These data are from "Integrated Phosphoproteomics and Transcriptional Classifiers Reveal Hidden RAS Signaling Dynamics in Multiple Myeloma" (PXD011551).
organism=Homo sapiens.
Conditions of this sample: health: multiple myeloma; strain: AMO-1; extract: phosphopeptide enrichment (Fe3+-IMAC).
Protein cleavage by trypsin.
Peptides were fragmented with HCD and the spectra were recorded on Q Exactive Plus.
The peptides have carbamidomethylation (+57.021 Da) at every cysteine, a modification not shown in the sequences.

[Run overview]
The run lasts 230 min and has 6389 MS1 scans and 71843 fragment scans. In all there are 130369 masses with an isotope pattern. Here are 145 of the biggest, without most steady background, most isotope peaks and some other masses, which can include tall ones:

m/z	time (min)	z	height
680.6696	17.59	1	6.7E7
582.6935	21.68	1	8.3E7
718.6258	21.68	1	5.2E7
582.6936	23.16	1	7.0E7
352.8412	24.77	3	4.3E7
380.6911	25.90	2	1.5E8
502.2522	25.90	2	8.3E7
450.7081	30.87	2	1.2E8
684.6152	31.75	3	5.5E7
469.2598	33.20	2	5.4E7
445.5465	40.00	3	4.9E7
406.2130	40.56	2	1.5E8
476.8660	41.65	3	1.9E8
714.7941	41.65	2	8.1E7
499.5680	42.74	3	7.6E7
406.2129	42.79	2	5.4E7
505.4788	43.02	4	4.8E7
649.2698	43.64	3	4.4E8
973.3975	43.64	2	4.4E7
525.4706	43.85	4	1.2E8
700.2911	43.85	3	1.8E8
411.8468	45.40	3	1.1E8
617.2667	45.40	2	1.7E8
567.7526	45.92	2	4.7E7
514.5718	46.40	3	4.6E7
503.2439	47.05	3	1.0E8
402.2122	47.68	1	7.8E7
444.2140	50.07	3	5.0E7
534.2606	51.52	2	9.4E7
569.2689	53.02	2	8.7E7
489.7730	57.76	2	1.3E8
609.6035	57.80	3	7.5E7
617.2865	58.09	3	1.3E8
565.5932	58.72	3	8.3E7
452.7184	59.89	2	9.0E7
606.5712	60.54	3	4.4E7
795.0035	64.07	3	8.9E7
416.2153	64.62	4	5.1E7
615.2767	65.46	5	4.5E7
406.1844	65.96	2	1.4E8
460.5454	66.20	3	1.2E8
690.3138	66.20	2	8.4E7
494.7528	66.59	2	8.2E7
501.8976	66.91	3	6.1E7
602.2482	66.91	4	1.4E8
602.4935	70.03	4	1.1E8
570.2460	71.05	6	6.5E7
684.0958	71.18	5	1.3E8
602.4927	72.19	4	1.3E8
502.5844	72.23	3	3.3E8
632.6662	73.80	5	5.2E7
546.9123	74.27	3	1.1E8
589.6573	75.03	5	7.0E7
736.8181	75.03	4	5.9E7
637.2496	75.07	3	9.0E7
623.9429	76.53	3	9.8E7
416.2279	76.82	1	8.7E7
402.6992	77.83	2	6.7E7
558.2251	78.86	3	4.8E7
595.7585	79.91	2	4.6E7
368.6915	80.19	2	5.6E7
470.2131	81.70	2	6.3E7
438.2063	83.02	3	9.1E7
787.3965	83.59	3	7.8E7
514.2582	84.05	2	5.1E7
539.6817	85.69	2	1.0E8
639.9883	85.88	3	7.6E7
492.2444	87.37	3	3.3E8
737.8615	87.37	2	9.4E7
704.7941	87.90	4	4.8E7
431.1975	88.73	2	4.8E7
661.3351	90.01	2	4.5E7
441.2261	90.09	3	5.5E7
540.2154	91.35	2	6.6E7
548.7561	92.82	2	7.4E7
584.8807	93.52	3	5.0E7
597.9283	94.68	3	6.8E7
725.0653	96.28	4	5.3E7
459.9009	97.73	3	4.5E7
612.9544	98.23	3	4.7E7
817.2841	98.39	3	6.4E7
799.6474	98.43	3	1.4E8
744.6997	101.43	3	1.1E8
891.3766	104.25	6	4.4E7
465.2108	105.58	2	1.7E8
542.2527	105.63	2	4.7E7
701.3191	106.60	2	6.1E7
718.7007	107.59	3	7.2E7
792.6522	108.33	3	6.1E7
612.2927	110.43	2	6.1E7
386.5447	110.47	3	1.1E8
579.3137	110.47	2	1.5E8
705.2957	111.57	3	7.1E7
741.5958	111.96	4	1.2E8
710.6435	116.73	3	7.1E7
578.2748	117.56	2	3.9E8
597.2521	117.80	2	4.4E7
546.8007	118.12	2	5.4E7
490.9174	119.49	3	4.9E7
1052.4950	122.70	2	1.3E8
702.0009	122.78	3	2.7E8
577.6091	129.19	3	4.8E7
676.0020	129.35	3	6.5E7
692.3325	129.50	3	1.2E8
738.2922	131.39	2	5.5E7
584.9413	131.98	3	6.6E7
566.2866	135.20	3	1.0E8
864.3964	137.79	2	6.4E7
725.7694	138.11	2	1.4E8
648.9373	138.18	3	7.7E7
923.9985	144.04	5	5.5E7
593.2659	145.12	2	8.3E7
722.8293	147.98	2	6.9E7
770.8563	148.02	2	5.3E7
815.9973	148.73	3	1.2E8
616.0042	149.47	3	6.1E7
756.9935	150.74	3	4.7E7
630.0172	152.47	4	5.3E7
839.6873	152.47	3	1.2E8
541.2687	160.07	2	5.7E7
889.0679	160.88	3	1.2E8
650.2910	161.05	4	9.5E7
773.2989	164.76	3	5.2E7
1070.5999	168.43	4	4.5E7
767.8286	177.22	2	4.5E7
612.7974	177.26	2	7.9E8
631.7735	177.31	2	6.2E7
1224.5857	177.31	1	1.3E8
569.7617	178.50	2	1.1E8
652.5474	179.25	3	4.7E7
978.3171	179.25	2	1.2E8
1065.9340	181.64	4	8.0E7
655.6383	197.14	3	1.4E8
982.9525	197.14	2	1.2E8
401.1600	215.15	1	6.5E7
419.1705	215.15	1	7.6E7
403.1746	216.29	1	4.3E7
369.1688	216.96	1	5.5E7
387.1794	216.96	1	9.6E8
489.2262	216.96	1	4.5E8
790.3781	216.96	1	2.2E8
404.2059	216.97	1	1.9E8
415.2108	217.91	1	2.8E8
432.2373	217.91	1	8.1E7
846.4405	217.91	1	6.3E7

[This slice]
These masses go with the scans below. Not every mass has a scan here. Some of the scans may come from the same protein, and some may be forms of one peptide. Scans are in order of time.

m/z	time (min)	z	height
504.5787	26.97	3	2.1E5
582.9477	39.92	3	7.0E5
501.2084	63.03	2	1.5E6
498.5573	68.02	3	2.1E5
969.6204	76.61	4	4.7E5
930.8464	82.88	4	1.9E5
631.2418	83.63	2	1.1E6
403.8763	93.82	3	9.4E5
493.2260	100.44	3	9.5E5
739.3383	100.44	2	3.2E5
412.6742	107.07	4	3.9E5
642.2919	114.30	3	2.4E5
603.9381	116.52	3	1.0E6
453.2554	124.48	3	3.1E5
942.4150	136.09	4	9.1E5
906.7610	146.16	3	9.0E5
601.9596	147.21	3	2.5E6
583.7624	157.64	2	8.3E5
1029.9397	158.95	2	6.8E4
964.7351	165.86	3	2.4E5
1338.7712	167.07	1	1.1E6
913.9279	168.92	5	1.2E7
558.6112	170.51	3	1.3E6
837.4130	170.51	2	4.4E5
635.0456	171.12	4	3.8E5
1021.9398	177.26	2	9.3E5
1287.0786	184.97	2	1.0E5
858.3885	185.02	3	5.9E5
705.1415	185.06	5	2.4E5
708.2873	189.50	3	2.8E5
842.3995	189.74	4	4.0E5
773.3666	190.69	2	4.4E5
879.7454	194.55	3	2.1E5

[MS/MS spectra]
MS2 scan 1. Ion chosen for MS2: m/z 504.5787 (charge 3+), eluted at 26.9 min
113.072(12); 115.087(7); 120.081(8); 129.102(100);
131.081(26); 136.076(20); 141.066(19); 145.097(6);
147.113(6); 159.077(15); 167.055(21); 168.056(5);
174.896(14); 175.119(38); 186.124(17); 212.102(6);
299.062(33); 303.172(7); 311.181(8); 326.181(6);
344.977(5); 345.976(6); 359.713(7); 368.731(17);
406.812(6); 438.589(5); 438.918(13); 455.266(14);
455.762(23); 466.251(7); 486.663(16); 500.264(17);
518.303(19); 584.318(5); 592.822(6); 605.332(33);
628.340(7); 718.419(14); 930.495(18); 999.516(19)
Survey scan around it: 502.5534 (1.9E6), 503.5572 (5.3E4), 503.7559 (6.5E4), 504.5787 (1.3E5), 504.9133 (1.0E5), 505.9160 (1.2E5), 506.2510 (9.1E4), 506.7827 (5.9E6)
Best match: GTAGKS(ph)PDLSSQKR
Chance of being right: 99%
Interpreted peaks:
175.119 y1 +R
518.303 y4 +SQK
605.332 y5 +S
303.172 y5^2
718.419 y6 +L
359.713 y6^2
930.495 y8 +PD
159.077 b2 +GT
999.516 y9-H3PO4
500.264 y9-H3PO4^2
592.822 y11-H3PO4^2
628.340 y12-H3PO4^2
141.066 b2-H2O
212.102 b3-H2O
131.081 a2

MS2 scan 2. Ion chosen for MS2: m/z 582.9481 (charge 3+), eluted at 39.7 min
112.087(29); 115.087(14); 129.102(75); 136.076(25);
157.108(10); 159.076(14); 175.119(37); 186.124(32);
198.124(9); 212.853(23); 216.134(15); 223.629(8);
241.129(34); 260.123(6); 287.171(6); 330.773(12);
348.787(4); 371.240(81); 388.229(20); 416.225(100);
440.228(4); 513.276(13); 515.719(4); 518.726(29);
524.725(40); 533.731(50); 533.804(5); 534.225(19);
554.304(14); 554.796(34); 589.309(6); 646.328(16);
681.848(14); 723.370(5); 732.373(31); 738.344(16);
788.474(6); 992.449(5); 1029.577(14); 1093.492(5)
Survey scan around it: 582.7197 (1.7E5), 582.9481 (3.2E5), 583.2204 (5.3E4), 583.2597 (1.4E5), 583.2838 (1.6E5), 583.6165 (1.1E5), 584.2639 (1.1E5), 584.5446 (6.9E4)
Best match: GKTANS(ph)PGSGARPDPVR
Chance of being right: 90%
Interpreted peaks:
175.119 y1 +R
371.240 y3 +PV
554.796 y11^2
186.124 b2 +GK
287.171 b3 +T
157.108 y1-H2O
589.309 y12-H3PO4^2
646.328 y13-H3PO4^2
681.848 y14-H3PO4^2
732.373 y15-H3PO4^2
440.228 internal-ARPD
112.087 immonium R-NH3

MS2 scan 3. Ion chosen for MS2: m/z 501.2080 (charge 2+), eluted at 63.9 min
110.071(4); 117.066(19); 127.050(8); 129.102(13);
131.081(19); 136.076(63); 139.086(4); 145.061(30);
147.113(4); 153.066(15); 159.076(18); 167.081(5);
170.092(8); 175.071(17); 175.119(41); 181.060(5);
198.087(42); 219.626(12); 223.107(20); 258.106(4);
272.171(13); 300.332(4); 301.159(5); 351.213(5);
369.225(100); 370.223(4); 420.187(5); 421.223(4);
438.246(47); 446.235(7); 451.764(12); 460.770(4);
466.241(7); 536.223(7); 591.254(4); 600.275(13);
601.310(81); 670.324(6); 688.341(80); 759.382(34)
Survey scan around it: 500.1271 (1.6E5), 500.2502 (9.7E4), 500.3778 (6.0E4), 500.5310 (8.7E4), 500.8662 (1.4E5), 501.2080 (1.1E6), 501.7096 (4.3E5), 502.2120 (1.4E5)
Best match: GSASYS(ph)PPR
Chance of being right: 99%
Interpreted peaks:
175.119 y1 +R
272.171 y2 +P
369.225 y3 +P
536.223 y4 +S(ph)
145.061 b2 +GS
351.213 y3-H2O
438.246 y4-H3PO4
219.626 y4-H3PO4^2
601.310 y5-H3PO4
301.159 y5-H3PO4^2
688.341 y6-H3PO4
759.382 y7-H3PO4
127.050 b2-H2O
198.087 b3-H2O
117.066 a2
131.081 internal-SA-CO
159.076 internal-SA
136.076 immonium Y

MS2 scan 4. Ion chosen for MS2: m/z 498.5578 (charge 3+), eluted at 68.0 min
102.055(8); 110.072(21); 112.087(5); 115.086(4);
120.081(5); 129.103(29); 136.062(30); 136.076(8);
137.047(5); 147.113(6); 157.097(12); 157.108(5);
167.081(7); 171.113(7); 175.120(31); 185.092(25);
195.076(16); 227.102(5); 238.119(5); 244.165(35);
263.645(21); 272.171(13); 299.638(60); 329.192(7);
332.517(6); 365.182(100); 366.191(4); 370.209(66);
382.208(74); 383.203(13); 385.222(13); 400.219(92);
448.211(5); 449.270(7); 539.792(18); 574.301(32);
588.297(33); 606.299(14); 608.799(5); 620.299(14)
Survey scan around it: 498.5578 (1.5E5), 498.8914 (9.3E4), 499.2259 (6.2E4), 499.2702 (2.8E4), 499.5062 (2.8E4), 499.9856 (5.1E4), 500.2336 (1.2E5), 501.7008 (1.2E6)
Best match: SPS(ph)M(ox)PENLNRPR
Chance of being right: 75%
Runners-up: S(ph)PSM(ox)PENLNRPR, 15%
Interpreted peaks for the first candidate:
175.120 y1 +R
272.171 y2 +P
385.222 y6^2
185.092 b2 +SP
157.108 y1-H2O
606.299 y10-H3PO4^2
167.081 b2-H2O
157.097 a2
102.055 immonium E
112.087 immonium R-NH3

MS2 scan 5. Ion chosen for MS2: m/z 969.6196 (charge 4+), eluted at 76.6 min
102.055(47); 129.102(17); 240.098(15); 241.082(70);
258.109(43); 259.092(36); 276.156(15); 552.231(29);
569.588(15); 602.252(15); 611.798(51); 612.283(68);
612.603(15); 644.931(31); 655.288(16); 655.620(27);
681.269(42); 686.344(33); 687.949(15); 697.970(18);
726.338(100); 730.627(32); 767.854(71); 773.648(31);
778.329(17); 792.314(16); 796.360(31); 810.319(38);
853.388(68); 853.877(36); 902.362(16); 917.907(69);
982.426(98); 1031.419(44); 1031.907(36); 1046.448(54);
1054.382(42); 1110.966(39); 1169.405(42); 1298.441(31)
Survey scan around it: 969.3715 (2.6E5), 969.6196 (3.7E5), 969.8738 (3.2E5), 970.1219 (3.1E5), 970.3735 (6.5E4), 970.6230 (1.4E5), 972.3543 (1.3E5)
Best match: RLEGTEHRQDNDT(ph)GNEEQEEEEDDEEEM(ox)EEK as its M+1 isotope
Chance of being right: 95%
Interpreted peaks:
276.156 y2 +EK
552.231 y4 +M(ox)E
681.269 y5 +E
810.319 y6 +E
1054.382 y8 +DE
1169.405 y9 +D
1298.441 y10 +E
686.344 b6
611.798 b10^2
726.338 b12^2 +ND
902.362 b15^2 +T(ph)GN
644.931 b16^3 +E
1031.419 b17^2 +E
687.949 b17^3
730.627 b18^3 +Q
773.648 b19^3 +E
129.102 y1-H2O
792.314 y6-H2O
767.854 b13-H3PO4^2
796.360 b14-H3PO4^2
853.388 b15-H3PO4^2
917.907 b16-H3PO4^2
982.426 b17-H3PO4^2
1046.448 b18-H3PO4^2
1110.966 b19-H3PO4^2
240.098 internal-EQ-H2O
241.082 internal-EE-H2O
258.109 internal-EQ
259.092 internal-EE
102.055 immonium E

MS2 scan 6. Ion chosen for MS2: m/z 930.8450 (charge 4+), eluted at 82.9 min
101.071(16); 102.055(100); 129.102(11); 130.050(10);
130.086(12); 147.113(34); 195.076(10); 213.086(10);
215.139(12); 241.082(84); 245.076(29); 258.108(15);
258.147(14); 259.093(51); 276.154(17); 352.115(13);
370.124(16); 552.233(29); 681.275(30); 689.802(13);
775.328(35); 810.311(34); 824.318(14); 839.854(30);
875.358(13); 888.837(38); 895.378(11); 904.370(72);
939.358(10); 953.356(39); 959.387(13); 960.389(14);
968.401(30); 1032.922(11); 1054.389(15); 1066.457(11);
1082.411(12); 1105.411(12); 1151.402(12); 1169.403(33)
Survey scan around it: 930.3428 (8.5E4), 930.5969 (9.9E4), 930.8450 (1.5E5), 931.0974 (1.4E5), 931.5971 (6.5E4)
Best match: LEGT(ph)EHRQDNDTGNEEQEEEEDDEEEM(ox)EEK as its M+2 isotope
Chance of being right: 60%
Runners-up: LEGTEHRQDNDT(ph)GNEEQEEEEDDEEEM(ox)EEK as its M+2 isotope, 35%
Interpreted peaks for the first candidate:
147.113 y1 +K
276.154 y2 +E
552.233 y4 +M(ox)E
681.275 y5 +E
810.311 y6 +E
939.358 y7 +E
1054.389 y8 +D
1169.403 y9 +D
824.318 b14^2
888.837 b15^2 +E
953.356 b16^2 +E
1105.411 b27^3
129.102 y1-H2O
130.086 y1-NH3
258.147 y2-H2O
875.358 y7-CH4SO
1151.402 y9-H2O
689.802 b12-H3PO4^2
775.328 b14-H3PO4^2
839.854 b15-H3PO4^2
904.370 b16-H3PO4^2
968.401 b17-H3PO4^2
1032.922 b18-H3PO4^2
215.139 a2
241.082 internal-EE-H2O
245.076 internal-ED
258.108 internal-EQ
259.093 internal-EE
101.071 immonium Q
102.055 immonium E

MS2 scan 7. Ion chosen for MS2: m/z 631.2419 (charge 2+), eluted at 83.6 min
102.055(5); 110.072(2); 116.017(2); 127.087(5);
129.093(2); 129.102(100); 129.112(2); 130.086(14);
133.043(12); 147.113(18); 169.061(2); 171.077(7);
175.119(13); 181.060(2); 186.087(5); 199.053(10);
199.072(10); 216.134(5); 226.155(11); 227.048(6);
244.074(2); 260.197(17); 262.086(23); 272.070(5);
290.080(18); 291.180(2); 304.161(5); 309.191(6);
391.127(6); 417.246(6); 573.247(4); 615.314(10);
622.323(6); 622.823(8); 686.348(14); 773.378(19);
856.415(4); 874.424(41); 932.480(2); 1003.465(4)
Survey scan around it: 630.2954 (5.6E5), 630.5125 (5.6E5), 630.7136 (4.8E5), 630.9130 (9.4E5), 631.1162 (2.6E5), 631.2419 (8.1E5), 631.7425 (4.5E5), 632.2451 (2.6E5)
Best match: CETSAS(ph)ELER
Chance of being right: 98%
Interpreted peaks:
175.119 y1 +R
304.161 y2 +E
417.246 y3 +L
290.080 b2 +CE
391.127 b3 +T
615.314 y5-H3PO4
686.348 y6-H3PO4
773.378 y7-H3PO4
874.424 y8-H3PO4
1003.465 y9-H3PO4
272.070 b2-H2O
133.043 a1
262.086 a2
102.055 immonium E
129.112 immonium R

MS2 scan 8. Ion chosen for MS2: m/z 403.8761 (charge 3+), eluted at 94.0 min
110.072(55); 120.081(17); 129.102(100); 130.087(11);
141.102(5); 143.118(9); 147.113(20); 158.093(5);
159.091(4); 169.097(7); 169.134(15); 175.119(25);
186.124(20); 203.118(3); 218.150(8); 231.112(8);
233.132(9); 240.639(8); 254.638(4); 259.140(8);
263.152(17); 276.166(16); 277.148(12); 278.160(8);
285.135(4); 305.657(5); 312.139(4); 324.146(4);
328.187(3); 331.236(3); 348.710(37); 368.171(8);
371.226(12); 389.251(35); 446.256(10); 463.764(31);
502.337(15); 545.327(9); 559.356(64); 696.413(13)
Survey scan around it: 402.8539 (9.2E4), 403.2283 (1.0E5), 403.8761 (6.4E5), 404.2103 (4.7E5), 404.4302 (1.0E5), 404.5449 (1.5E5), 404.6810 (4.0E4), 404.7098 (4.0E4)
Best match: GKT(ph)FHGLLTR
Chance of being right: 99%
Interpreted peaks:
175.119 y1 +R
276.166 y2 +T
389.251 y3 +L
502.337 y4 +L
559.356 y5 +G
696.413 y6 +H
348.710 y6^2
186.124 b2 +GK
158.093 y1-NH3
259.140 y2-NH3
463.764 y8-H3PO4^2
169.097 b2-NH3
277.148 b5-H3PO4^2
305.657 b6-H3PO4^2
285.135 internal-FH
110.072 immonium H
120.081 immonium F

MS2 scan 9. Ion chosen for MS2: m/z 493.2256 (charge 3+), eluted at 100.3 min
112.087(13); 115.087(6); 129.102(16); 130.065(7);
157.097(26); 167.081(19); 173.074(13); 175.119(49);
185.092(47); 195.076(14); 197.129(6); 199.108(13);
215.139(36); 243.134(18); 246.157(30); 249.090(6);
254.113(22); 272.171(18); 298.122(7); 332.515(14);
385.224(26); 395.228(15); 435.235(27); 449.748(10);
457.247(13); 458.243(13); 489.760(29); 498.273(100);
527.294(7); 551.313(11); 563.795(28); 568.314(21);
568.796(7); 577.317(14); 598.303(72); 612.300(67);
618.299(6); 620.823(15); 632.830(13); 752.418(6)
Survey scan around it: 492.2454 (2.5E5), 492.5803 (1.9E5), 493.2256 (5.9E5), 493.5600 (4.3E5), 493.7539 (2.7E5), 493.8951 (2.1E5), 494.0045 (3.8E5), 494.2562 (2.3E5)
Best match: SPS(ph)MPENLNRPR
Chance of being right: 90%
Runners-up: S(ph)PSMPENLNRPR, 5%
Interpreted peaks for the first candidate:
175.119 y1 +R
272.171 y2 +P
385.224 y6^2
449.748 y7^2 +E
498.273 y8^2 +P
563.795 y9^2 +M
185.092 b2 +SP
752.418 y6-NH3
489.760 y8-NH3^2
598.303 y10-H3PO4^2
167.081 b2-H2O
254.113 b3-H3PO4
157.097 a2
112.087 immonium R-NH3

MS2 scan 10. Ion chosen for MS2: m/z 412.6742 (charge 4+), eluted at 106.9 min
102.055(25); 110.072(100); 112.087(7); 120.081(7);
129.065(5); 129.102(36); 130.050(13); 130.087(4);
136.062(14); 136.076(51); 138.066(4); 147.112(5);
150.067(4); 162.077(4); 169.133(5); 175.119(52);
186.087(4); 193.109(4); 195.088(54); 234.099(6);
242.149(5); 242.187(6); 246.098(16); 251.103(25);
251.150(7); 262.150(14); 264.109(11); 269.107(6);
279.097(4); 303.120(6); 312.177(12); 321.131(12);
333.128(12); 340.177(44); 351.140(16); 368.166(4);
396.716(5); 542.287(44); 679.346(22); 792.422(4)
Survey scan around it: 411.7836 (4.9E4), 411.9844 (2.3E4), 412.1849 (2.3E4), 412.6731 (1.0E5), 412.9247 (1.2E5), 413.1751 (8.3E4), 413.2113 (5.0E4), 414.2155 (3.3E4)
Best match: HGS(ph)SEDYLHMVHR
Chance of being right: 55%
Runners-up: HGSS(ph)EDYLHMVHR, 35%; HGSSEDY(ph)LHMVHR, 10%
Interpreted peaks for the first candidate:
175.119 y1 +R
312.177 y2 +H
542.287 y4 +MV
679.346 y5 +H
340.177 y5^2
792.422 y6 +L
396.716 y6^2
195.088 b2 +HG
264.109 b3-H3PO4
351.140 b4-H3PO4
251.103 internal-DY-CO
251.150 internal-LH
269.107 internal-HM
279.097 internal-DY
102.055 immonium E
110.072 immonium H
112.087 immonium R-NH3
136.076 immonium Y

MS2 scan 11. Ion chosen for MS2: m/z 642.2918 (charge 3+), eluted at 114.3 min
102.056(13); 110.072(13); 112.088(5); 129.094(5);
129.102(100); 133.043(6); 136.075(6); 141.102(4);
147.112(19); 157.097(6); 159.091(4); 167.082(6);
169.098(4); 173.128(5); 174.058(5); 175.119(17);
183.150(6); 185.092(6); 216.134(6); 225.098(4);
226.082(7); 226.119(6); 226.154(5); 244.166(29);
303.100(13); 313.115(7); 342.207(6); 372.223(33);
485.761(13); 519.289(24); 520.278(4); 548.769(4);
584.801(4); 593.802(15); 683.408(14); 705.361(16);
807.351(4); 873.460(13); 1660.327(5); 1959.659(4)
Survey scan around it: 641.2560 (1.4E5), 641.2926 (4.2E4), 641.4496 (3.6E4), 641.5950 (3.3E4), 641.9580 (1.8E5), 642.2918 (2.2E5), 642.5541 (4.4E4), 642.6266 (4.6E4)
Best match: VSSSS(ph)PQSGCPSPTIPAGK as its M+1 isotope
Chance of being right: 20%
Runners-up: VSSSSPQSGCPS(ph)PTIPAGK as its M+1 isotope, 15%; VS(ph)SSSPQSGCPSPTIPAGK as its M+1 isotope, 10%; anything else, 55%
Interpreted peaks for the first candidate:
147.112 y1 +K
372.223 y4 +PAG
683.408 y7 +PTI
342.207 y7^2
129.102 y1-H2O
169.098 b2-H2O
133.043 immonium C(cam)

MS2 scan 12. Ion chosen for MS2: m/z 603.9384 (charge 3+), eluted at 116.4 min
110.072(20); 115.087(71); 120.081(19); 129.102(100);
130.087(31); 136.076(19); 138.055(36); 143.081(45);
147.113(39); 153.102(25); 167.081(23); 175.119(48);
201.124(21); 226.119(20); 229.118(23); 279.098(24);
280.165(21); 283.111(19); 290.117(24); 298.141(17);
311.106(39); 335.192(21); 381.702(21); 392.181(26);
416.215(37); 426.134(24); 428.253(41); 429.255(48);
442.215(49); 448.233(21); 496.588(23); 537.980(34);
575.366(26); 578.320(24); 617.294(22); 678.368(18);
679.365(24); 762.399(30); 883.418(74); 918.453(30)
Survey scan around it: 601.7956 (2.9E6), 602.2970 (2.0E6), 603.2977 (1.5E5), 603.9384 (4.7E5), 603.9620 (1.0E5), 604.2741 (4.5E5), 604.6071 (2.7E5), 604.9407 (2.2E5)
Best match: AAM(ox)YDIISS(ph)PSKDSTK
Chance of being right: 90%
Runners-up: AAM(ox)YDIIS(ph)SPSKDSTK, 5%
Interpreted peaks for the first candidate:
147.113 y1 +K
335.192 y3 +ST
578.320 y5 +KD
762.399 y7 +PS
381.702 y7^2
143.081 b2 +AA
290.117 b3 +M(ox)
129.102 y1-H2O
130.087 y1-NH3
416.215 y8-H3PO4^2
918.453 y9-H3PO4
226.119 b3-CH4SO
617.294 b6-CH4SO
115.087 a2
392.181 internal-YDI
426.134 internal-M(ox)YD
136.076 immonium Y

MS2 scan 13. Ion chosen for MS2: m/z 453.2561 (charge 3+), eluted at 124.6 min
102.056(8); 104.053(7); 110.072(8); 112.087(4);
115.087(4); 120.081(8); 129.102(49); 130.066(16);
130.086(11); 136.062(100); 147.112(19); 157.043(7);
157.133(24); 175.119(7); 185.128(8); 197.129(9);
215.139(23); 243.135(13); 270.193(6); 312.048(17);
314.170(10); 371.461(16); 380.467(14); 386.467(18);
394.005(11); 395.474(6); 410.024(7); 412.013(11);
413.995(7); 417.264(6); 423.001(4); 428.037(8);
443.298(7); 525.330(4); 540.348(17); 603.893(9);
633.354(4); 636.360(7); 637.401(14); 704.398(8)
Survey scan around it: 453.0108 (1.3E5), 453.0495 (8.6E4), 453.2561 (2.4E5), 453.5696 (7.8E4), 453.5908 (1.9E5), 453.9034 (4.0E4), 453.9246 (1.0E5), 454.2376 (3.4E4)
Best match: LEAIIT(ph)PPPAKK
Chance of being right: 99%
Interpreted peaks:
147.112 y1 +K
443.298 y4 +PAK
637.401 y6 +PP
243.135 b2 +LE
314.170 b3 +A
129.102 y1-H2O
130.086 y1-NH3
417.264 y8-H3PO4^2
215.139 a2
102.056 immonium E

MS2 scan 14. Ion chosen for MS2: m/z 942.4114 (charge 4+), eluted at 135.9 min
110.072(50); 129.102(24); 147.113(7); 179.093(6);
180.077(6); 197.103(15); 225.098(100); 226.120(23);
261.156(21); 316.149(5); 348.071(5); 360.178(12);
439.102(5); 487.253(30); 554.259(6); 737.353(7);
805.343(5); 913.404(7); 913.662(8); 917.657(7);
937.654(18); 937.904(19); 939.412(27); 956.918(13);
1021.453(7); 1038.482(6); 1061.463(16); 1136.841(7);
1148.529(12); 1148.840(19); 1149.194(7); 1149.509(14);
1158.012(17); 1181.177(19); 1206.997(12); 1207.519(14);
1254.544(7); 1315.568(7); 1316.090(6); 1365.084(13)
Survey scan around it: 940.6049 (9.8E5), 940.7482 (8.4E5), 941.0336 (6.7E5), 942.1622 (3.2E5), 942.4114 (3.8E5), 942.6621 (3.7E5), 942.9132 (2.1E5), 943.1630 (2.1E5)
Best match: HSPQSSLSDVSEVSSVEHTQESSVQGSCRS(ph)PENK as its M+1 isotope
Chance of being right: 60%
Runners-up: HSPQSSLSDVSEVSSVEHTQESSVQGS(ph)CRSPENK as its M+1 isotope, 15%; HSPQSSLSDVSEVSSVEHTQESS(ph)VQGSCRSPENK as its M+1 isotope, 5%; HSPQSSLSDVSEVSSVEHTQES(ph)SVQGSCRSPENK as its M+1 isotope, 5%; anything else, 15%
Interpreted peaks for the first candidate:
147.113 y1 +K
261.156 y2 +N
487.253 y4 +PE
1206.997 y21^2
1148.840 y31^3
1181.177 y32^3 +P
225.098 b2 +HS
737.353 b7
939.412 b9 +SD
1038.482 b10 +V
1254.544 b12 +SE
129.102 y1-H2O
956.918 y17-H3PO4^2
1158.012 y21-H3PO4^2
1315.568 y24-H3PO4^2
360.178 b7-H2O^2
1021.453 b10-NH3
554.259 b11-H2O^2
197.103 a2
917.657 precursor-H3PO4^4
937.654 precursor-H2O^4
937.904 precursor-NH3^4
226.120 internal-PQ
316.149 internal-LSD
110.072 immonium H

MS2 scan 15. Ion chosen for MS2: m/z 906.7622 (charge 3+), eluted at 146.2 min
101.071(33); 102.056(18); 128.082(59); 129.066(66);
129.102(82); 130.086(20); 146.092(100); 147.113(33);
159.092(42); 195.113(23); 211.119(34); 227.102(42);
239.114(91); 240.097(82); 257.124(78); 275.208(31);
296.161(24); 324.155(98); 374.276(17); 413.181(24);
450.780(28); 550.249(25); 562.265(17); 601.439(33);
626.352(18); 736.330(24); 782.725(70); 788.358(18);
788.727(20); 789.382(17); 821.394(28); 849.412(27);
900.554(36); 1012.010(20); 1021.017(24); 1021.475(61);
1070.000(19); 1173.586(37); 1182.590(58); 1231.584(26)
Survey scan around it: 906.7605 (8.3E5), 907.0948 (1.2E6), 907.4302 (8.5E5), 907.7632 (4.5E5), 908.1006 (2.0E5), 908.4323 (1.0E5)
Best match: QQPPEPEWIGDGESTS(ph)PSDKVVKK
Chance of being right: 60%
Runners-up: QQPPEPEWIGDGES(ph)TSPSDKVVKK, 20%; QQPPEPEWIGDGEST(ph)SPSDKVVKK, 10%
Interpreted peaks for the first candidate:
147.113 y1 +K
275.208 y2 +K
374.276 y3 +V
601.439 y5 +KV
900.554 y8 +PSD
450.780 y8^2
1021.475 y18^2
1070.000 y19^2 +P
1231.584 y22^2 +PPE
257.124 b2 +QQ
129.102 y1-H2O
130.086 y1-NH3
1021.017 y19-H3PO4^2
1182.590 y22-H3PO4^2
239.114 b2-H2O
240.097 b2-NH3
562.265 b5-H2O
788.358 b7-H2O
101.071 a1
195.113 internal-PP
227.102 internal-PE
324.155 internal-PPE
413.181 internal-PEW
550.249 internal-PPEPE
626.352 internal-PSDKVV
736.330 internal-PPEPEW
102.056 immonium E
159.092 immonium W

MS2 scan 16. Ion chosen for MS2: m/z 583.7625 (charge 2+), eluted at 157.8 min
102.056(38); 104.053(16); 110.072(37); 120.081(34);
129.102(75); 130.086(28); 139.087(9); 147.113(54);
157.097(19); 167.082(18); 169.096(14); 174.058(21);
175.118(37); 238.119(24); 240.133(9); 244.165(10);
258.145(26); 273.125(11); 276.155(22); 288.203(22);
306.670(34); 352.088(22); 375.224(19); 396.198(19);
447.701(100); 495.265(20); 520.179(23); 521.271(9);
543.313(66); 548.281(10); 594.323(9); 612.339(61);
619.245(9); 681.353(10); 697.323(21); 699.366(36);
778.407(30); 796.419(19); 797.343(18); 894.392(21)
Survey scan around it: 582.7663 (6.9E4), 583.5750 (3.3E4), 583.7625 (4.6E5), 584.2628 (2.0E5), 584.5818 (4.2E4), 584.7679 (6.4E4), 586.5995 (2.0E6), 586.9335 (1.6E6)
Best match: (ac)-MVPSS(ph)PAVEK
Chance of being right: 98%
Interpreted peaks:
147.113 y1 +K
276.155 y2 +E
375.224 y3 +V
543.313 y5 +PA
797.343 y7 +SS(ph)
894.392 y8 +P
447.701 y8^2
174.058 b1 +(ac)-M
273.125 b2 +V
129.102 y1-H2O
130.086 y1-NH3
258.145 y2-H2O
612.339 y6-H3PO4
306.670 y6-H3PO4^2
699.366 y7-H3PO4
796.419 y8-H3PO4
169.096 internal-PA
352.088 internal-PSS(ph)
520.179 internal-PSS(ph)PA
619.245 internal-PSS(ph)PAV
102.056 immonium E
104.053 immonium M

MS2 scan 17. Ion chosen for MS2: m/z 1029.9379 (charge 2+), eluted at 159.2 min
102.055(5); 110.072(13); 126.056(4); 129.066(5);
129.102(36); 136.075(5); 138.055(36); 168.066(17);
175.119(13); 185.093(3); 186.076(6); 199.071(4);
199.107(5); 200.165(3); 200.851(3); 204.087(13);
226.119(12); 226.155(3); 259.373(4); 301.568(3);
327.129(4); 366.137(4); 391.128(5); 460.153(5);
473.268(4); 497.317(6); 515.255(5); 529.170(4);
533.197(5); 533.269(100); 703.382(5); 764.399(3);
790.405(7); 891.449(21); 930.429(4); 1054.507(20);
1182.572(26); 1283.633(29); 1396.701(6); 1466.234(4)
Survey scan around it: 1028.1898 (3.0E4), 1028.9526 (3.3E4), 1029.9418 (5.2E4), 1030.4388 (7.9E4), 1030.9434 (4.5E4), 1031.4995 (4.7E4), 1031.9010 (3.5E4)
Best match: S(ph)SSM(ox)SSLTGAYTSGIPSSSR
Chance of being right: 25%
Runners-up: SSSM(ox)S(ph)SLTGAYTSGIPSSSR, 20%; SSSM(ox)SS(ph)LTGAYTSGIPSSSR, 20%; SSS(ph)M(ox)SSLTGAYTSGIPSSSR, 20%; anything else, 15%
Interpreted peaks for the first candidate:
175.119 y1 +R
533.269 y5
703.382 y7 +GI
790.405 y8 +S
891.449 y9 +T
1054.507 y10 +Y
1182.572 y12 +GA
1283.633 y13 +T
1396.701 y14 +L
515.255 y5-H2O
391.128 b4-H3PO4
129.066 internal-GA
185.093 internal-PS
136.075 immonium Y

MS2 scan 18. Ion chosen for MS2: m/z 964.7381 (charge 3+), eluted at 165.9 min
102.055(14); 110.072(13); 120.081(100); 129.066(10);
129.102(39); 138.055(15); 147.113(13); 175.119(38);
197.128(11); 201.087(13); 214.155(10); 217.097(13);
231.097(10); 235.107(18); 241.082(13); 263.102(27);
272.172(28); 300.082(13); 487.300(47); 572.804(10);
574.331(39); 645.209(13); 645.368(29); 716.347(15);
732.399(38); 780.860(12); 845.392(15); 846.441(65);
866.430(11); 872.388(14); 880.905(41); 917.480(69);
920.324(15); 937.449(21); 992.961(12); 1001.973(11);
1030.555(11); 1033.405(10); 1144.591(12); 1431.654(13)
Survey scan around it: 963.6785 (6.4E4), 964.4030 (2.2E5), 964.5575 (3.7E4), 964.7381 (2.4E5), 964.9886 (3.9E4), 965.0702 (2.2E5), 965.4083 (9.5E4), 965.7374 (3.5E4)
Best match: FDDS(ph)DTEQIAEEGDDNLANSASPSKR as its M+1 isotope
Chance of being right: 65%
Runners-up: FDDSDT(ph)EQIAEEGDDNLANSASPSKR as its M+1 isotope, 30%
Interpreted peaks for the first candidate:
175.119 y1 +R
487.300 y4 +PSK
574.331 y5 +S
645.368 y6 +A
732.399 y7 +S
846.441 y8 +N
917.480 y9 +A
1030.555 y10 +L
1144.591 y11 +N
572.804 y11^2
716.347 y14^2 +GDD
780.860 y15^2 +E
845.392 y16^2 +E
880.905 y17^2 +A
937.449 y18^2 +I
263.102 b2 +FD
872.388 y17-NH3^2
992.961 y19-NH3^2
920.324 b8-H3PO4
1033.405 b9-H3PO4
235.107 a2
201.087 internal-AE
231.097 internal-TE
102.055 immonium E
120.081 immonium F

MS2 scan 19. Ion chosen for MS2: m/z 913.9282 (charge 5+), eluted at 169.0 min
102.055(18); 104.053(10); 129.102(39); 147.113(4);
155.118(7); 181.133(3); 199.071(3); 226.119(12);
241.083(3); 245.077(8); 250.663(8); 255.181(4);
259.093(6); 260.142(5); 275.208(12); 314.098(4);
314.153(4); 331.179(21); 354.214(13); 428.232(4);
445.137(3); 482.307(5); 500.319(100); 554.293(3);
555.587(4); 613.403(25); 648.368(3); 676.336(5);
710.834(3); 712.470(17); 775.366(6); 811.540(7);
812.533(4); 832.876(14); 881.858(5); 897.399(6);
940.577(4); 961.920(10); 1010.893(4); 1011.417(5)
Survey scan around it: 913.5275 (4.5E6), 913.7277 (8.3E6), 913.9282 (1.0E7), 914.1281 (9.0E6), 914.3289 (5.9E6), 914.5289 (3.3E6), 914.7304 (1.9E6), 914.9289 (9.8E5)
Best match: not identified

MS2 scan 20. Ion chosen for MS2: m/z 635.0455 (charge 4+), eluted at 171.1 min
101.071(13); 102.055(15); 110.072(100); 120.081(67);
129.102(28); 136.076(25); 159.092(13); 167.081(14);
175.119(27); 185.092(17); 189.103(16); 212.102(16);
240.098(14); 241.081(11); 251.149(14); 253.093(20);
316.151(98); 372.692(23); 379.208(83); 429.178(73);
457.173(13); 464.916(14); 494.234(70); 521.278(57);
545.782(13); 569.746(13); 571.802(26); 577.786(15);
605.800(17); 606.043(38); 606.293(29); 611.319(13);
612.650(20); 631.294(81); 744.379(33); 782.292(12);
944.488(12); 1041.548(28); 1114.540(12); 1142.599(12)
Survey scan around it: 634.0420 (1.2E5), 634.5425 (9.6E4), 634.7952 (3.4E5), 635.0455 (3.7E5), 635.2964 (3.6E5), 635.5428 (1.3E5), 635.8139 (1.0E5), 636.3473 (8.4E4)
Best match: no confident match

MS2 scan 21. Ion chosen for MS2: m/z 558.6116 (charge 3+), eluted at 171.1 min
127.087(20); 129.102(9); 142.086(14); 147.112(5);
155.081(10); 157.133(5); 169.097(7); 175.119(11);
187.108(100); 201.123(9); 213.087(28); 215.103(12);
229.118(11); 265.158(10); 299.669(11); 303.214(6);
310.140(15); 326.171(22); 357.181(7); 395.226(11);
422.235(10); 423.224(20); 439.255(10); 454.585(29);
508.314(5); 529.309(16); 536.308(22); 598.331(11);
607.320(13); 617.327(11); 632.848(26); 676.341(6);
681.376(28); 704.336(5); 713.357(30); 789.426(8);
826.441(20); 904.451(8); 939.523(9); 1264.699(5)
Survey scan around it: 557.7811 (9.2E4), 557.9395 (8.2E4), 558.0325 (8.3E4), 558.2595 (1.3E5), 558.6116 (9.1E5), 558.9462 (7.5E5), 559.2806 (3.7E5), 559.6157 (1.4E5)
Best match: DVPPDILLDS(ph)PERK
Chance of being right: 99%
Interpreted peaks:
147.112 y1 +K
303.214 y2 +R
529.309 y4 +PE
265.158 y4^2
215.103 b2 +DV
129.102 y1-H2O
598.331 y5-H3PO4
299.669 y5-H3PO4^2
713.357 y6-H3PO4
357.181 y6-H3PO4^2
826.441 y7-H3PO4
939.523 y8-H3PO4
1264.699 y11-H3PO4
632.848 y11-H3PO4^2
681.376 y12-H3PO4^2
187.108 a2
201.123 internal-DI-CO
213.087 internal-PD
229.118 internal-DI
310.140 internal-PPD
326.171 internal-PDI
423.224 internal-PPDI
439.255 internal-PDIL
536.308 internal-PPDIL

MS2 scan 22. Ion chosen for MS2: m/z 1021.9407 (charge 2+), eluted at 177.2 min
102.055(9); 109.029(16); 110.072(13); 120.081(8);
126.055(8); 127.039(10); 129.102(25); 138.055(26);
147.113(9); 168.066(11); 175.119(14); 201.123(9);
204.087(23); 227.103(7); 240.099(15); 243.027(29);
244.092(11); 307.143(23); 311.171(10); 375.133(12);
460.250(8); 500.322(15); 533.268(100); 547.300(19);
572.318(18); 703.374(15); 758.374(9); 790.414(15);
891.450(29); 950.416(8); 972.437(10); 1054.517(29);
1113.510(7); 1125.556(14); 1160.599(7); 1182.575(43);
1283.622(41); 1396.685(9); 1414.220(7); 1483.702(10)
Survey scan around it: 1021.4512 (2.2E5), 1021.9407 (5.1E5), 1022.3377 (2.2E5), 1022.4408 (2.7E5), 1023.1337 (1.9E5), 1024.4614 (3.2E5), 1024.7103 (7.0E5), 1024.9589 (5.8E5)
Best match: SSS(ph)MSSLTGAYTSGIPSSSR
Chance of being right: 30%
Runners-up: SSSMS(ph)SLTGAYTSGIPSSSR, 20%; SS(ph)SMSSLTGAYTSGIPSSSR, 20%; S(ph)SSMSSLTGAYTSGIPSSSR, 15%; anything else, 15%
Interpreted peaks for the first candidate:
175.119 y1 +R
533.268 y5
703.374 y7 +GI
891.450 y9 +TS
1054.517 y10 +Y
1125.556 y11 +A
1182.575 y12 +G
1283.622 y13 +T
244.092 b3-H3PO4
375.133 b4-H3PO4
201.123 internal-SL

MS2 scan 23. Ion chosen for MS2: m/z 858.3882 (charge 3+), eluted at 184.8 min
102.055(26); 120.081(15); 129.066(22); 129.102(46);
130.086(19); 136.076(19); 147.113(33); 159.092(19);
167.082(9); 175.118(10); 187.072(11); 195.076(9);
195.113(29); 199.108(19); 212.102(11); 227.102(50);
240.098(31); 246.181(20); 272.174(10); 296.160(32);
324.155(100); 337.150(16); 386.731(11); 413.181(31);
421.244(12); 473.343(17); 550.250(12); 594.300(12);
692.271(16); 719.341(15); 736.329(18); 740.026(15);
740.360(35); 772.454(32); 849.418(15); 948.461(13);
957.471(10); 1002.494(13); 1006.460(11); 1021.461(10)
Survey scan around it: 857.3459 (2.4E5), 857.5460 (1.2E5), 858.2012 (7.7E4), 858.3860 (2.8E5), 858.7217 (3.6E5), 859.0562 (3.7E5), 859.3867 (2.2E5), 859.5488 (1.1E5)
Best match: (pyro)-QQPPEPEWIGDGESTS(ph)PSDKVVK
Chance of being right: 85%
Runners-up: anything else, 15%
Interpreted peaks:
147.113 y1 +K
246.181 y2 +V
473.343 y4 +KV
772.454 y7 +PSD
386.731 y7^2
240.098 b2 +(pyro)-QQ
337.150 b3 +P
129.102 y1-H2O
130.086 y1-NH3
421.244 y8-H3PO4^2
212.102 a2
324.155 internal-PPE
413.181 internal-PEW
550.250 internal-PPEPE
736.329 internal-PPEPEW
102.055 immonium E
159.092 immonium W

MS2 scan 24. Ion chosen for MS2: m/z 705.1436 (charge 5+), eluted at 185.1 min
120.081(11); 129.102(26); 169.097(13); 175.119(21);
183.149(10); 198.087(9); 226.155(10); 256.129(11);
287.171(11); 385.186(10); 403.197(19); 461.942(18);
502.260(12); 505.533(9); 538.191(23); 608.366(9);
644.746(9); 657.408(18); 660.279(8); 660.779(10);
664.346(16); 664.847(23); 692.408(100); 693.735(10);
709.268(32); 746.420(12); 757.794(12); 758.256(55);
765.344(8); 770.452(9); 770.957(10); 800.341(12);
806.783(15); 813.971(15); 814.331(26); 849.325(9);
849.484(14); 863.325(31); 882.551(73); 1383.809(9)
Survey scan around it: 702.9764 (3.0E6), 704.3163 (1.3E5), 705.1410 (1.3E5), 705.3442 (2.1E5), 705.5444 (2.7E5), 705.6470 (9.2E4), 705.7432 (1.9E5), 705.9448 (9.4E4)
Best match: RHDSS(ph)GSGHS(ph)AFEPLVASGVPASFVPKPGSLKR
Chance of being right: 20%
Runners-up: RHDS(ph)SGSGHS(ph)AFEPLVASGVPASFVPKPGSLKR, 15%; RHDSSGS(ph)GHS(ph)AFEPLVASGVPASFVPKPGSLKR, 15%; RHDSS(ph)GS(ph)GHSAFEPLVASGVPASFVPKPGSLKR, 15%; anything else, 35%
Interpreted peaks for the first candidate:
175.119 y1 +R
657.408 y6
882.551 y8 +PK
608.366 y11^2 +SFV
1383.809 y13 +PA
692.408 y13^2
461.942 y13^3
770.452 y15^2 +GV
813.971 y16^2 +S
849.484 y17^2 +A
693.735 b12^2
758.256 b13^2 +E
806.783 b14^2 +P
538.191 b14^3
863.325 b15^2 +L
644.746 b12-H3PO4^2
709.268 b13-H3PO4^2
757.794 b14-H3PO4^2
814.331 b15-H3PO4^2
169.097 internal-PA
226.155 internal-PK
256.129 internal-PAS
403.197 internal-PASF
120.081 immonium F
770.957 y15^2 13C

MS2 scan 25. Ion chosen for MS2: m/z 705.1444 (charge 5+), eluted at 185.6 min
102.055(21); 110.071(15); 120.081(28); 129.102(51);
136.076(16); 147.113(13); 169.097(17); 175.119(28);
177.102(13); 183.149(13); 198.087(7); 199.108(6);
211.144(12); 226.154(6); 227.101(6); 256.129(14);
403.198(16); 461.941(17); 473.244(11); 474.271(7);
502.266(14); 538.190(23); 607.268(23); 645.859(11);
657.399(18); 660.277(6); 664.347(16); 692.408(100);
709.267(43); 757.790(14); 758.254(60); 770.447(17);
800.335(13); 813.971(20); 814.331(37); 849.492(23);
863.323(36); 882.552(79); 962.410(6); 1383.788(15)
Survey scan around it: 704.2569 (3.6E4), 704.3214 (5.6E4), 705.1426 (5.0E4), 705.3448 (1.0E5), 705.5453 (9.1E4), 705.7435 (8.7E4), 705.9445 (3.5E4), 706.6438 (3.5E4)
Best match: RHDSS(ph)GSGHS(ph)AFEPLVASGVPASFVPKPGSLKR
Chance of being right: 20%
Runners-up: RHDS(ph)SGSGHS(ph)AFEPLVASGVPASFVPKPGSLKR, 15%; RHDSSGS(ph)GHS(ph)AFEPLVASGVPASFVPKPGSLKR, 15%; RHDSS(ph)GS(ph)GHSAFEPLVASGVPASFVPKPGSLKR, 15%; anything else, 35%
Interpreted peaks for the first candidate:
175.119 y1 +R
657.399 y6
882.552 y8 +PK
692.408 y13^2
461.941 y13^3
770.447 y15^2 +GV
813.971 y16^2 +S
849.492 y17^2 +A
758.254 b13^2
538.190 b14^3 +P
863.323 b15^2 +L
709.267 b13-H3PO4^2
757.790 b14-H3PO4^2
814.331 b15-H3PO4^2
169.097 internal-PA
183.149 internal-PL-CO
199.108 internal-EP-CO
211.144 internal-PL
226.154 internal-PK
227.101 internal-EP
256.129 internal-PAS
403.198 internal-PASF
502.266 internal-PASFV
102.055 immonium E
110.071 immonium H
120.081 immonium F

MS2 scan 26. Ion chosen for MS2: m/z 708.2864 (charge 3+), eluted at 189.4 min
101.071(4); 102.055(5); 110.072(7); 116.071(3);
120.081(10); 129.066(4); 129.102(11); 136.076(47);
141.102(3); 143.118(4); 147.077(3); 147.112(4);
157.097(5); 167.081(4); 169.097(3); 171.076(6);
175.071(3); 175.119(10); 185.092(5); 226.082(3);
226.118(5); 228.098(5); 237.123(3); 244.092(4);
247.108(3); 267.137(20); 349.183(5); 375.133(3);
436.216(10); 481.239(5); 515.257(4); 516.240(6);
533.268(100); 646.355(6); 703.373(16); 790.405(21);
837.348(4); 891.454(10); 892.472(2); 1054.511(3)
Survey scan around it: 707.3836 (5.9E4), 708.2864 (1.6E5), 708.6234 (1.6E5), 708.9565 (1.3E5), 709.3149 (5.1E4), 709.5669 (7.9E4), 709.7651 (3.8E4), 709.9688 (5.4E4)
Best match: SSS(ph)MSS(ph)LTGAYTSGIPSSSR
Chance of being right: 20%
Runners-up: SSS(ph)MSSLT(ph)GAYTSGIPSSSR, 15%; SSS(ph)MS(ph)SLTGAYTSGIPSSSR, 15%; SSSMSS(ph)LT(ph)GAYTSGIPSSSR, 10%; anything else, 40%
Interpreted peaks for the first candidate:
175.119 y1 +R
349.183 y3 +SS
436.216 y4 +S
533.268 y5 +P
267.137 y5^2
646.355 y6 +I
703.373 y7 +G
790.405 y8 +S
891.454 y9 +T
1054.511 y10 +Y
175.071 b2 +SS
515.257 y5-H2O
516.240 y5-NH3
244.092 b3-H3PO4
375.133 b4-H3PO4
147.077 a2
101.071 internal-GA-CO
129.066 internal-GA
157.097 internal-PS-CO
167.081 internal-PS-H2O
185.092 internal-PS
136.076 immonium Y

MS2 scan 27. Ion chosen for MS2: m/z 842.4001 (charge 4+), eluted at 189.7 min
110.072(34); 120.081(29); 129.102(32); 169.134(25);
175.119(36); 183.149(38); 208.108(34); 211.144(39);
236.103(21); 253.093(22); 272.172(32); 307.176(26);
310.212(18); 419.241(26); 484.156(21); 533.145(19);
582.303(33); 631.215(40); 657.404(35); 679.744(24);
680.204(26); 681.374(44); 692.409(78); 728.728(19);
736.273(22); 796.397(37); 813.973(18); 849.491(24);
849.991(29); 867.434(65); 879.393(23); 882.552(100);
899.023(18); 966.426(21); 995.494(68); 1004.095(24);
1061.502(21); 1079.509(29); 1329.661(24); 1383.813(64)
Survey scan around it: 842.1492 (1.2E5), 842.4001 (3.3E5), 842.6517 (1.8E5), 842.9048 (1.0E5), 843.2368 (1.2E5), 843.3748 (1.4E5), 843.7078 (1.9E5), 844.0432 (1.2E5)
Best match: HDS(ph)SGSGHS(ph)AFEPLVASGVPASFVPKPGSLKR as its M+1 isotope
Chance of being right: 20%
Runners-up: HDSSGS(ph)GHS(ph)AFEPLVASGVPASFVPKPGSLKR as its M+1 isotope, 15%; HDS(ph)SGS(ph)GHSAFEPLVASGVPASFVPKPGSLKR as its M+1 isotope, 15%; HDSS(ph)GSGHS(ph)AFEPLVASGVPASFVPKPGSLKR as its M+1 isotope, 15%; anything else, 35%
Interpreted peaks for the first candidate:
175.119 y1 +R
657.404 y6
882.552 y8 +PK
1383.813 y13
692.409 y13^2
813.973 y16^2 +SGV
849.491 y17^2 +A
899.023 y18^2 +V
1004.095 y20^2 +PL
253.093 b2 +HD
680.204 b12^2
728.728 b13^2 +P
533.145 b10-H2O^2
631.215 b12-H3PO4^2
679.744 b13-H3PO4^2
183.149 internal-PL-CO
211.144 internal-PL
310.212 internal-PLV
110.072 immonium H
120.081 immonium F
849.991 y17^2 13C

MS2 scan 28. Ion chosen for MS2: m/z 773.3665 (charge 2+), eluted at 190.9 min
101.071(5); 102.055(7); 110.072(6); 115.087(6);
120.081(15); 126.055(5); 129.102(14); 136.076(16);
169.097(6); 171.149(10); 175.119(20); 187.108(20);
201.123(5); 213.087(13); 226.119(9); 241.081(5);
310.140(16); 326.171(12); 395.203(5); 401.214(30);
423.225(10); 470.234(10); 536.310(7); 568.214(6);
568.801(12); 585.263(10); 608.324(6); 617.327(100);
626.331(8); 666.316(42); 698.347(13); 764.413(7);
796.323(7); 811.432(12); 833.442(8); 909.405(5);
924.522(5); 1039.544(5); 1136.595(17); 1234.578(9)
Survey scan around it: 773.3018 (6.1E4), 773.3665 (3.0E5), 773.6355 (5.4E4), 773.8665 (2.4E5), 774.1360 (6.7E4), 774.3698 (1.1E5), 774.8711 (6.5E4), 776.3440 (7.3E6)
Best match: DVPPDILLDS(ph)PER
Chance of being right: 99%
Interpreted peaks:
175.119 y1 +R
401.214 y3 +PE
568.214 y4 +S(ph)
796.323 y6 +LD
909.405 y7 +L
1234.578 y10 +PDI
666.316 y11^2 +P
470.234 y4-H3PO4
585.263 y5-H3PO4
698.347 y6-H3PO4
811.432 y7-H3PO4
924.522 y8-H3PO4
1039.544 y9-H3PO4
1136.595 y10-H3PO4
568.801 y10-H3PO4^2
617.327 y11-H3PO4^2
187.108 a2
213.087 internal-PD
310.140 internal-PPD
326.171 internal-PDI
423.225 internal-PPDI
536.310 internal-PPDIL
102.055 immonium E

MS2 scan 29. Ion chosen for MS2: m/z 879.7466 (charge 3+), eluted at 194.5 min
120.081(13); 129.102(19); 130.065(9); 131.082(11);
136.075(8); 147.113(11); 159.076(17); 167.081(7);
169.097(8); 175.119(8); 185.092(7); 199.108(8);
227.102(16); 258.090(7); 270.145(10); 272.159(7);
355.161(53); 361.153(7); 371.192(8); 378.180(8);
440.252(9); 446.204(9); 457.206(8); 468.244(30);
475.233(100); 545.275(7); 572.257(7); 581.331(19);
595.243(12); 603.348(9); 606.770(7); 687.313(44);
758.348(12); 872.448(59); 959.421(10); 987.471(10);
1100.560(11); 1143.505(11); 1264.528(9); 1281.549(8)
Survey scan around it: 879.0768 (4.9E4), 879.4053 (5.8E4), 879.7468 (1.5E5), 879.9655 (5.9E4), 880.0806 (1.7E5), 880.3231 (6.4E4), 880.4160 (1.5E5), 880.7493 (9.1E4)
Best match: SAIPEQIISSTLSS(ph)PSSNAPDPCAK
Chance of being right: 75%
Runners-up: SAIPEQIISSTLS(ph)SPSSNAPDPCAK, 10%; anything else, 15%
Interpreted peaks for the first candidate:
147.113 y1 +K
378.180 y3 +CA
475.233 y4 +P
687.313 y6 +PD
758.348 y7 +A
959.421 y9 +SN
1143.505 y11 +PS
572.257 y11^2
159.076 b2 +SA
272.159 b3 +I
129.102 y1-H2O
361.153 y3-NH3
606.770 y12-H3PO4^2
131.082 a2
355.161 internal-PEQ
371.192 internal-EQI
457.206 internal-PSSNA
468.244 internal-IPEQ
581.331 internal-PEQII

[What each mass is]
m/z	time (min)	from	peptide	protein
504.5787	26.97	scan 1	GTAGKS(ph)PDLSSQKR	PIKFYVE
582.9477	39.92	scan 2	GKTANS(ph)PGSGARPDPVR	DDX10
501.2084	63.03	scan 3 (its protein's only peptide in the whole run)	GSASYS(ph)PPR	POLR1D (rests on one peptide)
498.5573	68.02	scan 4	SPS(ph)M(ox)PENLNRPR (site uncertain)	CDC25C
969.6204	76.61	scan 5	RLEGTEHRQDNDT(ph)GNEEQEEEEDDEEEM(ox)EEK as its M+1 isotope	DDX10
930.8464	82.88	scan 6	LEGT(ph)EHRQDNDTGNEEQEEEEDDEEEM(ox)EEK as its M+2 isotope (site uncertain)	DDX10
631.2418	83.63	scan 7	CETSAS(ph)ELER	SLC19A1
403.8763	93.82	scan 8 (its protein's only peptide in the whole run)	GKT(ph)FHGLLTR	TBC1D10C (rests on one peptide)
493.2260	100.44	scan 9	SPS(ph)MPENLNRPR (site uncertain)	CDC25C
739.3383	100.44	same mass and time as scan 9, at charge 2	SPS(ph)MPENLNRPR (site uncertain)	CDC25C
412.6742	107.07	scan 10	HGS(ph)SEDYLHMVHR (site uncertain)	NIPBL
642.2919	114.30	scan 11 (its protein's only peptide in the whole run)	VSSSS(ph)PQSGCPSPTIPAGK as its M+1 isotope (only a guess)	ASXL2, if the peptide is right (rests on one peptide)
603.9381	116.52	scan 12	AAM(ox)YDIISS(ph)PSKDSTK (site uncertain)	NIPBL
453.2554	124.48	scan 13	LEAIIT(ph)PPPAKK	MACROH2A1
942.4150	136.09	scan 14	HSPQSSLSDVSEVSSVEHTQESSVQGSCRS(ph)PENK as its M+1 isotope (site uncertain)	NFIL3
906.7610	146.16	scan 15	QQPPEPEWIGDGESTS(ph)PSDKVVKK (site uncertain)	ABCF1
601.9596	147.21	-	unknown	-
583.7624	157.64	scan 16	(ac)-MVPSS(ph)PAVEK	SLC19A1
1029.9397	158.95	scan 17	S(ph)SSM(ox)SSLTGAYTSGIPSSSR (site uncertain)	POM121C
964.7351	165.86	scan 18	FDDS(ph)DTEQIAEEGDDNLANSASPSKR as its M+1 isotope (site uncertain)	PIKFYVE
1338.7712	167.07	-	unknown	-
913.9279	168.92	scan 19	unknown	-
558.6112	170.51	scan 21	DVPPDILLDS(ph)PERK	NIPBL
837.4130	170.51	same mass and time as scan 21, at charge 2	DVPPDILLDS(ph)PERK	NIPBL
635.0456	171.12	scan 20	unknown	-
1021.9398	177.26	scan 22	SSS(ph)MSSLTGAYTSGIPSSSR (site uncertain)	POM121C
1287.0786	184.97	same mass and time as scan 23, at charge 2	(pyro)-QQPPEPEWIGDGESTS(ph)PSDKVVK	ABCF1
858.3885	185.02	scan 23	(pyro)-QQPPEPEWIGDGESTS(ph)PSDKVVK	ABCF1
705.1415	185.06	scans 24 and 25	RHDSS(ph)GSGHS(ph)AFEPLVASGVPASFVPKPGSLKR (only a guess)	POM121C, if the peptide is right
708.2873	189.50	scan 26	SSS(ph)MSS(ph)LTGAYTSGIPSSSR (only a guess)	POM121C, if the peptide is right
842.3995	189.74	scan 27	HDS(ph)SGSGHS(ph)AFEPLVASGVPASFVPKPGSLKR as its M+1 isotope (only a guess)	POM121C, if the peptide is right
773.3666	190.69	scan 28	DVPPDILLDS(ph)PER	NIPBL
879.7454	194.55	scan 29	SAIPEQIISSTLSS(ph)PSSNAPDPCAK (uncertain)	POM121C (or a close relative), if the peptide is right

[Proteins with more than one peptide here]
- Scans 1 and 18: 2 peptides of 1-phosphatidylinositol 3-phosphate 5-kinase (PIKFYVE, Q9Y2I7). These scans cover residues 472-497 and 1749-1762 of its 2098 residues.
- Scans 2, 5 and 6: 3 peptides of Probable ATP-dependent RNA helicase DDX10 (DDX10, Q13206). These scans cover residues 2-18 and 565-595 of its 875 residues.
- Scans 7 and 16: 2 peptides of Reduced folate transporter (SLC19A1, P41440). These scans cover residues 1-10 and 220-229 of its 591 residues.
- Scans 10, 12, 21 and 28: 4 peptides of Nipped-B-like protein (NIPBL, Q6KC79). These scans cover residues 241-253, 309-322 and 342-357 of its 2804 residues.
- Scans 15 and 23: 2 peptides of ATP-binding cassette sub-family F member 1 (ABCF1, Q8NE71). These scans cover residues 7-30 of its 845 residues.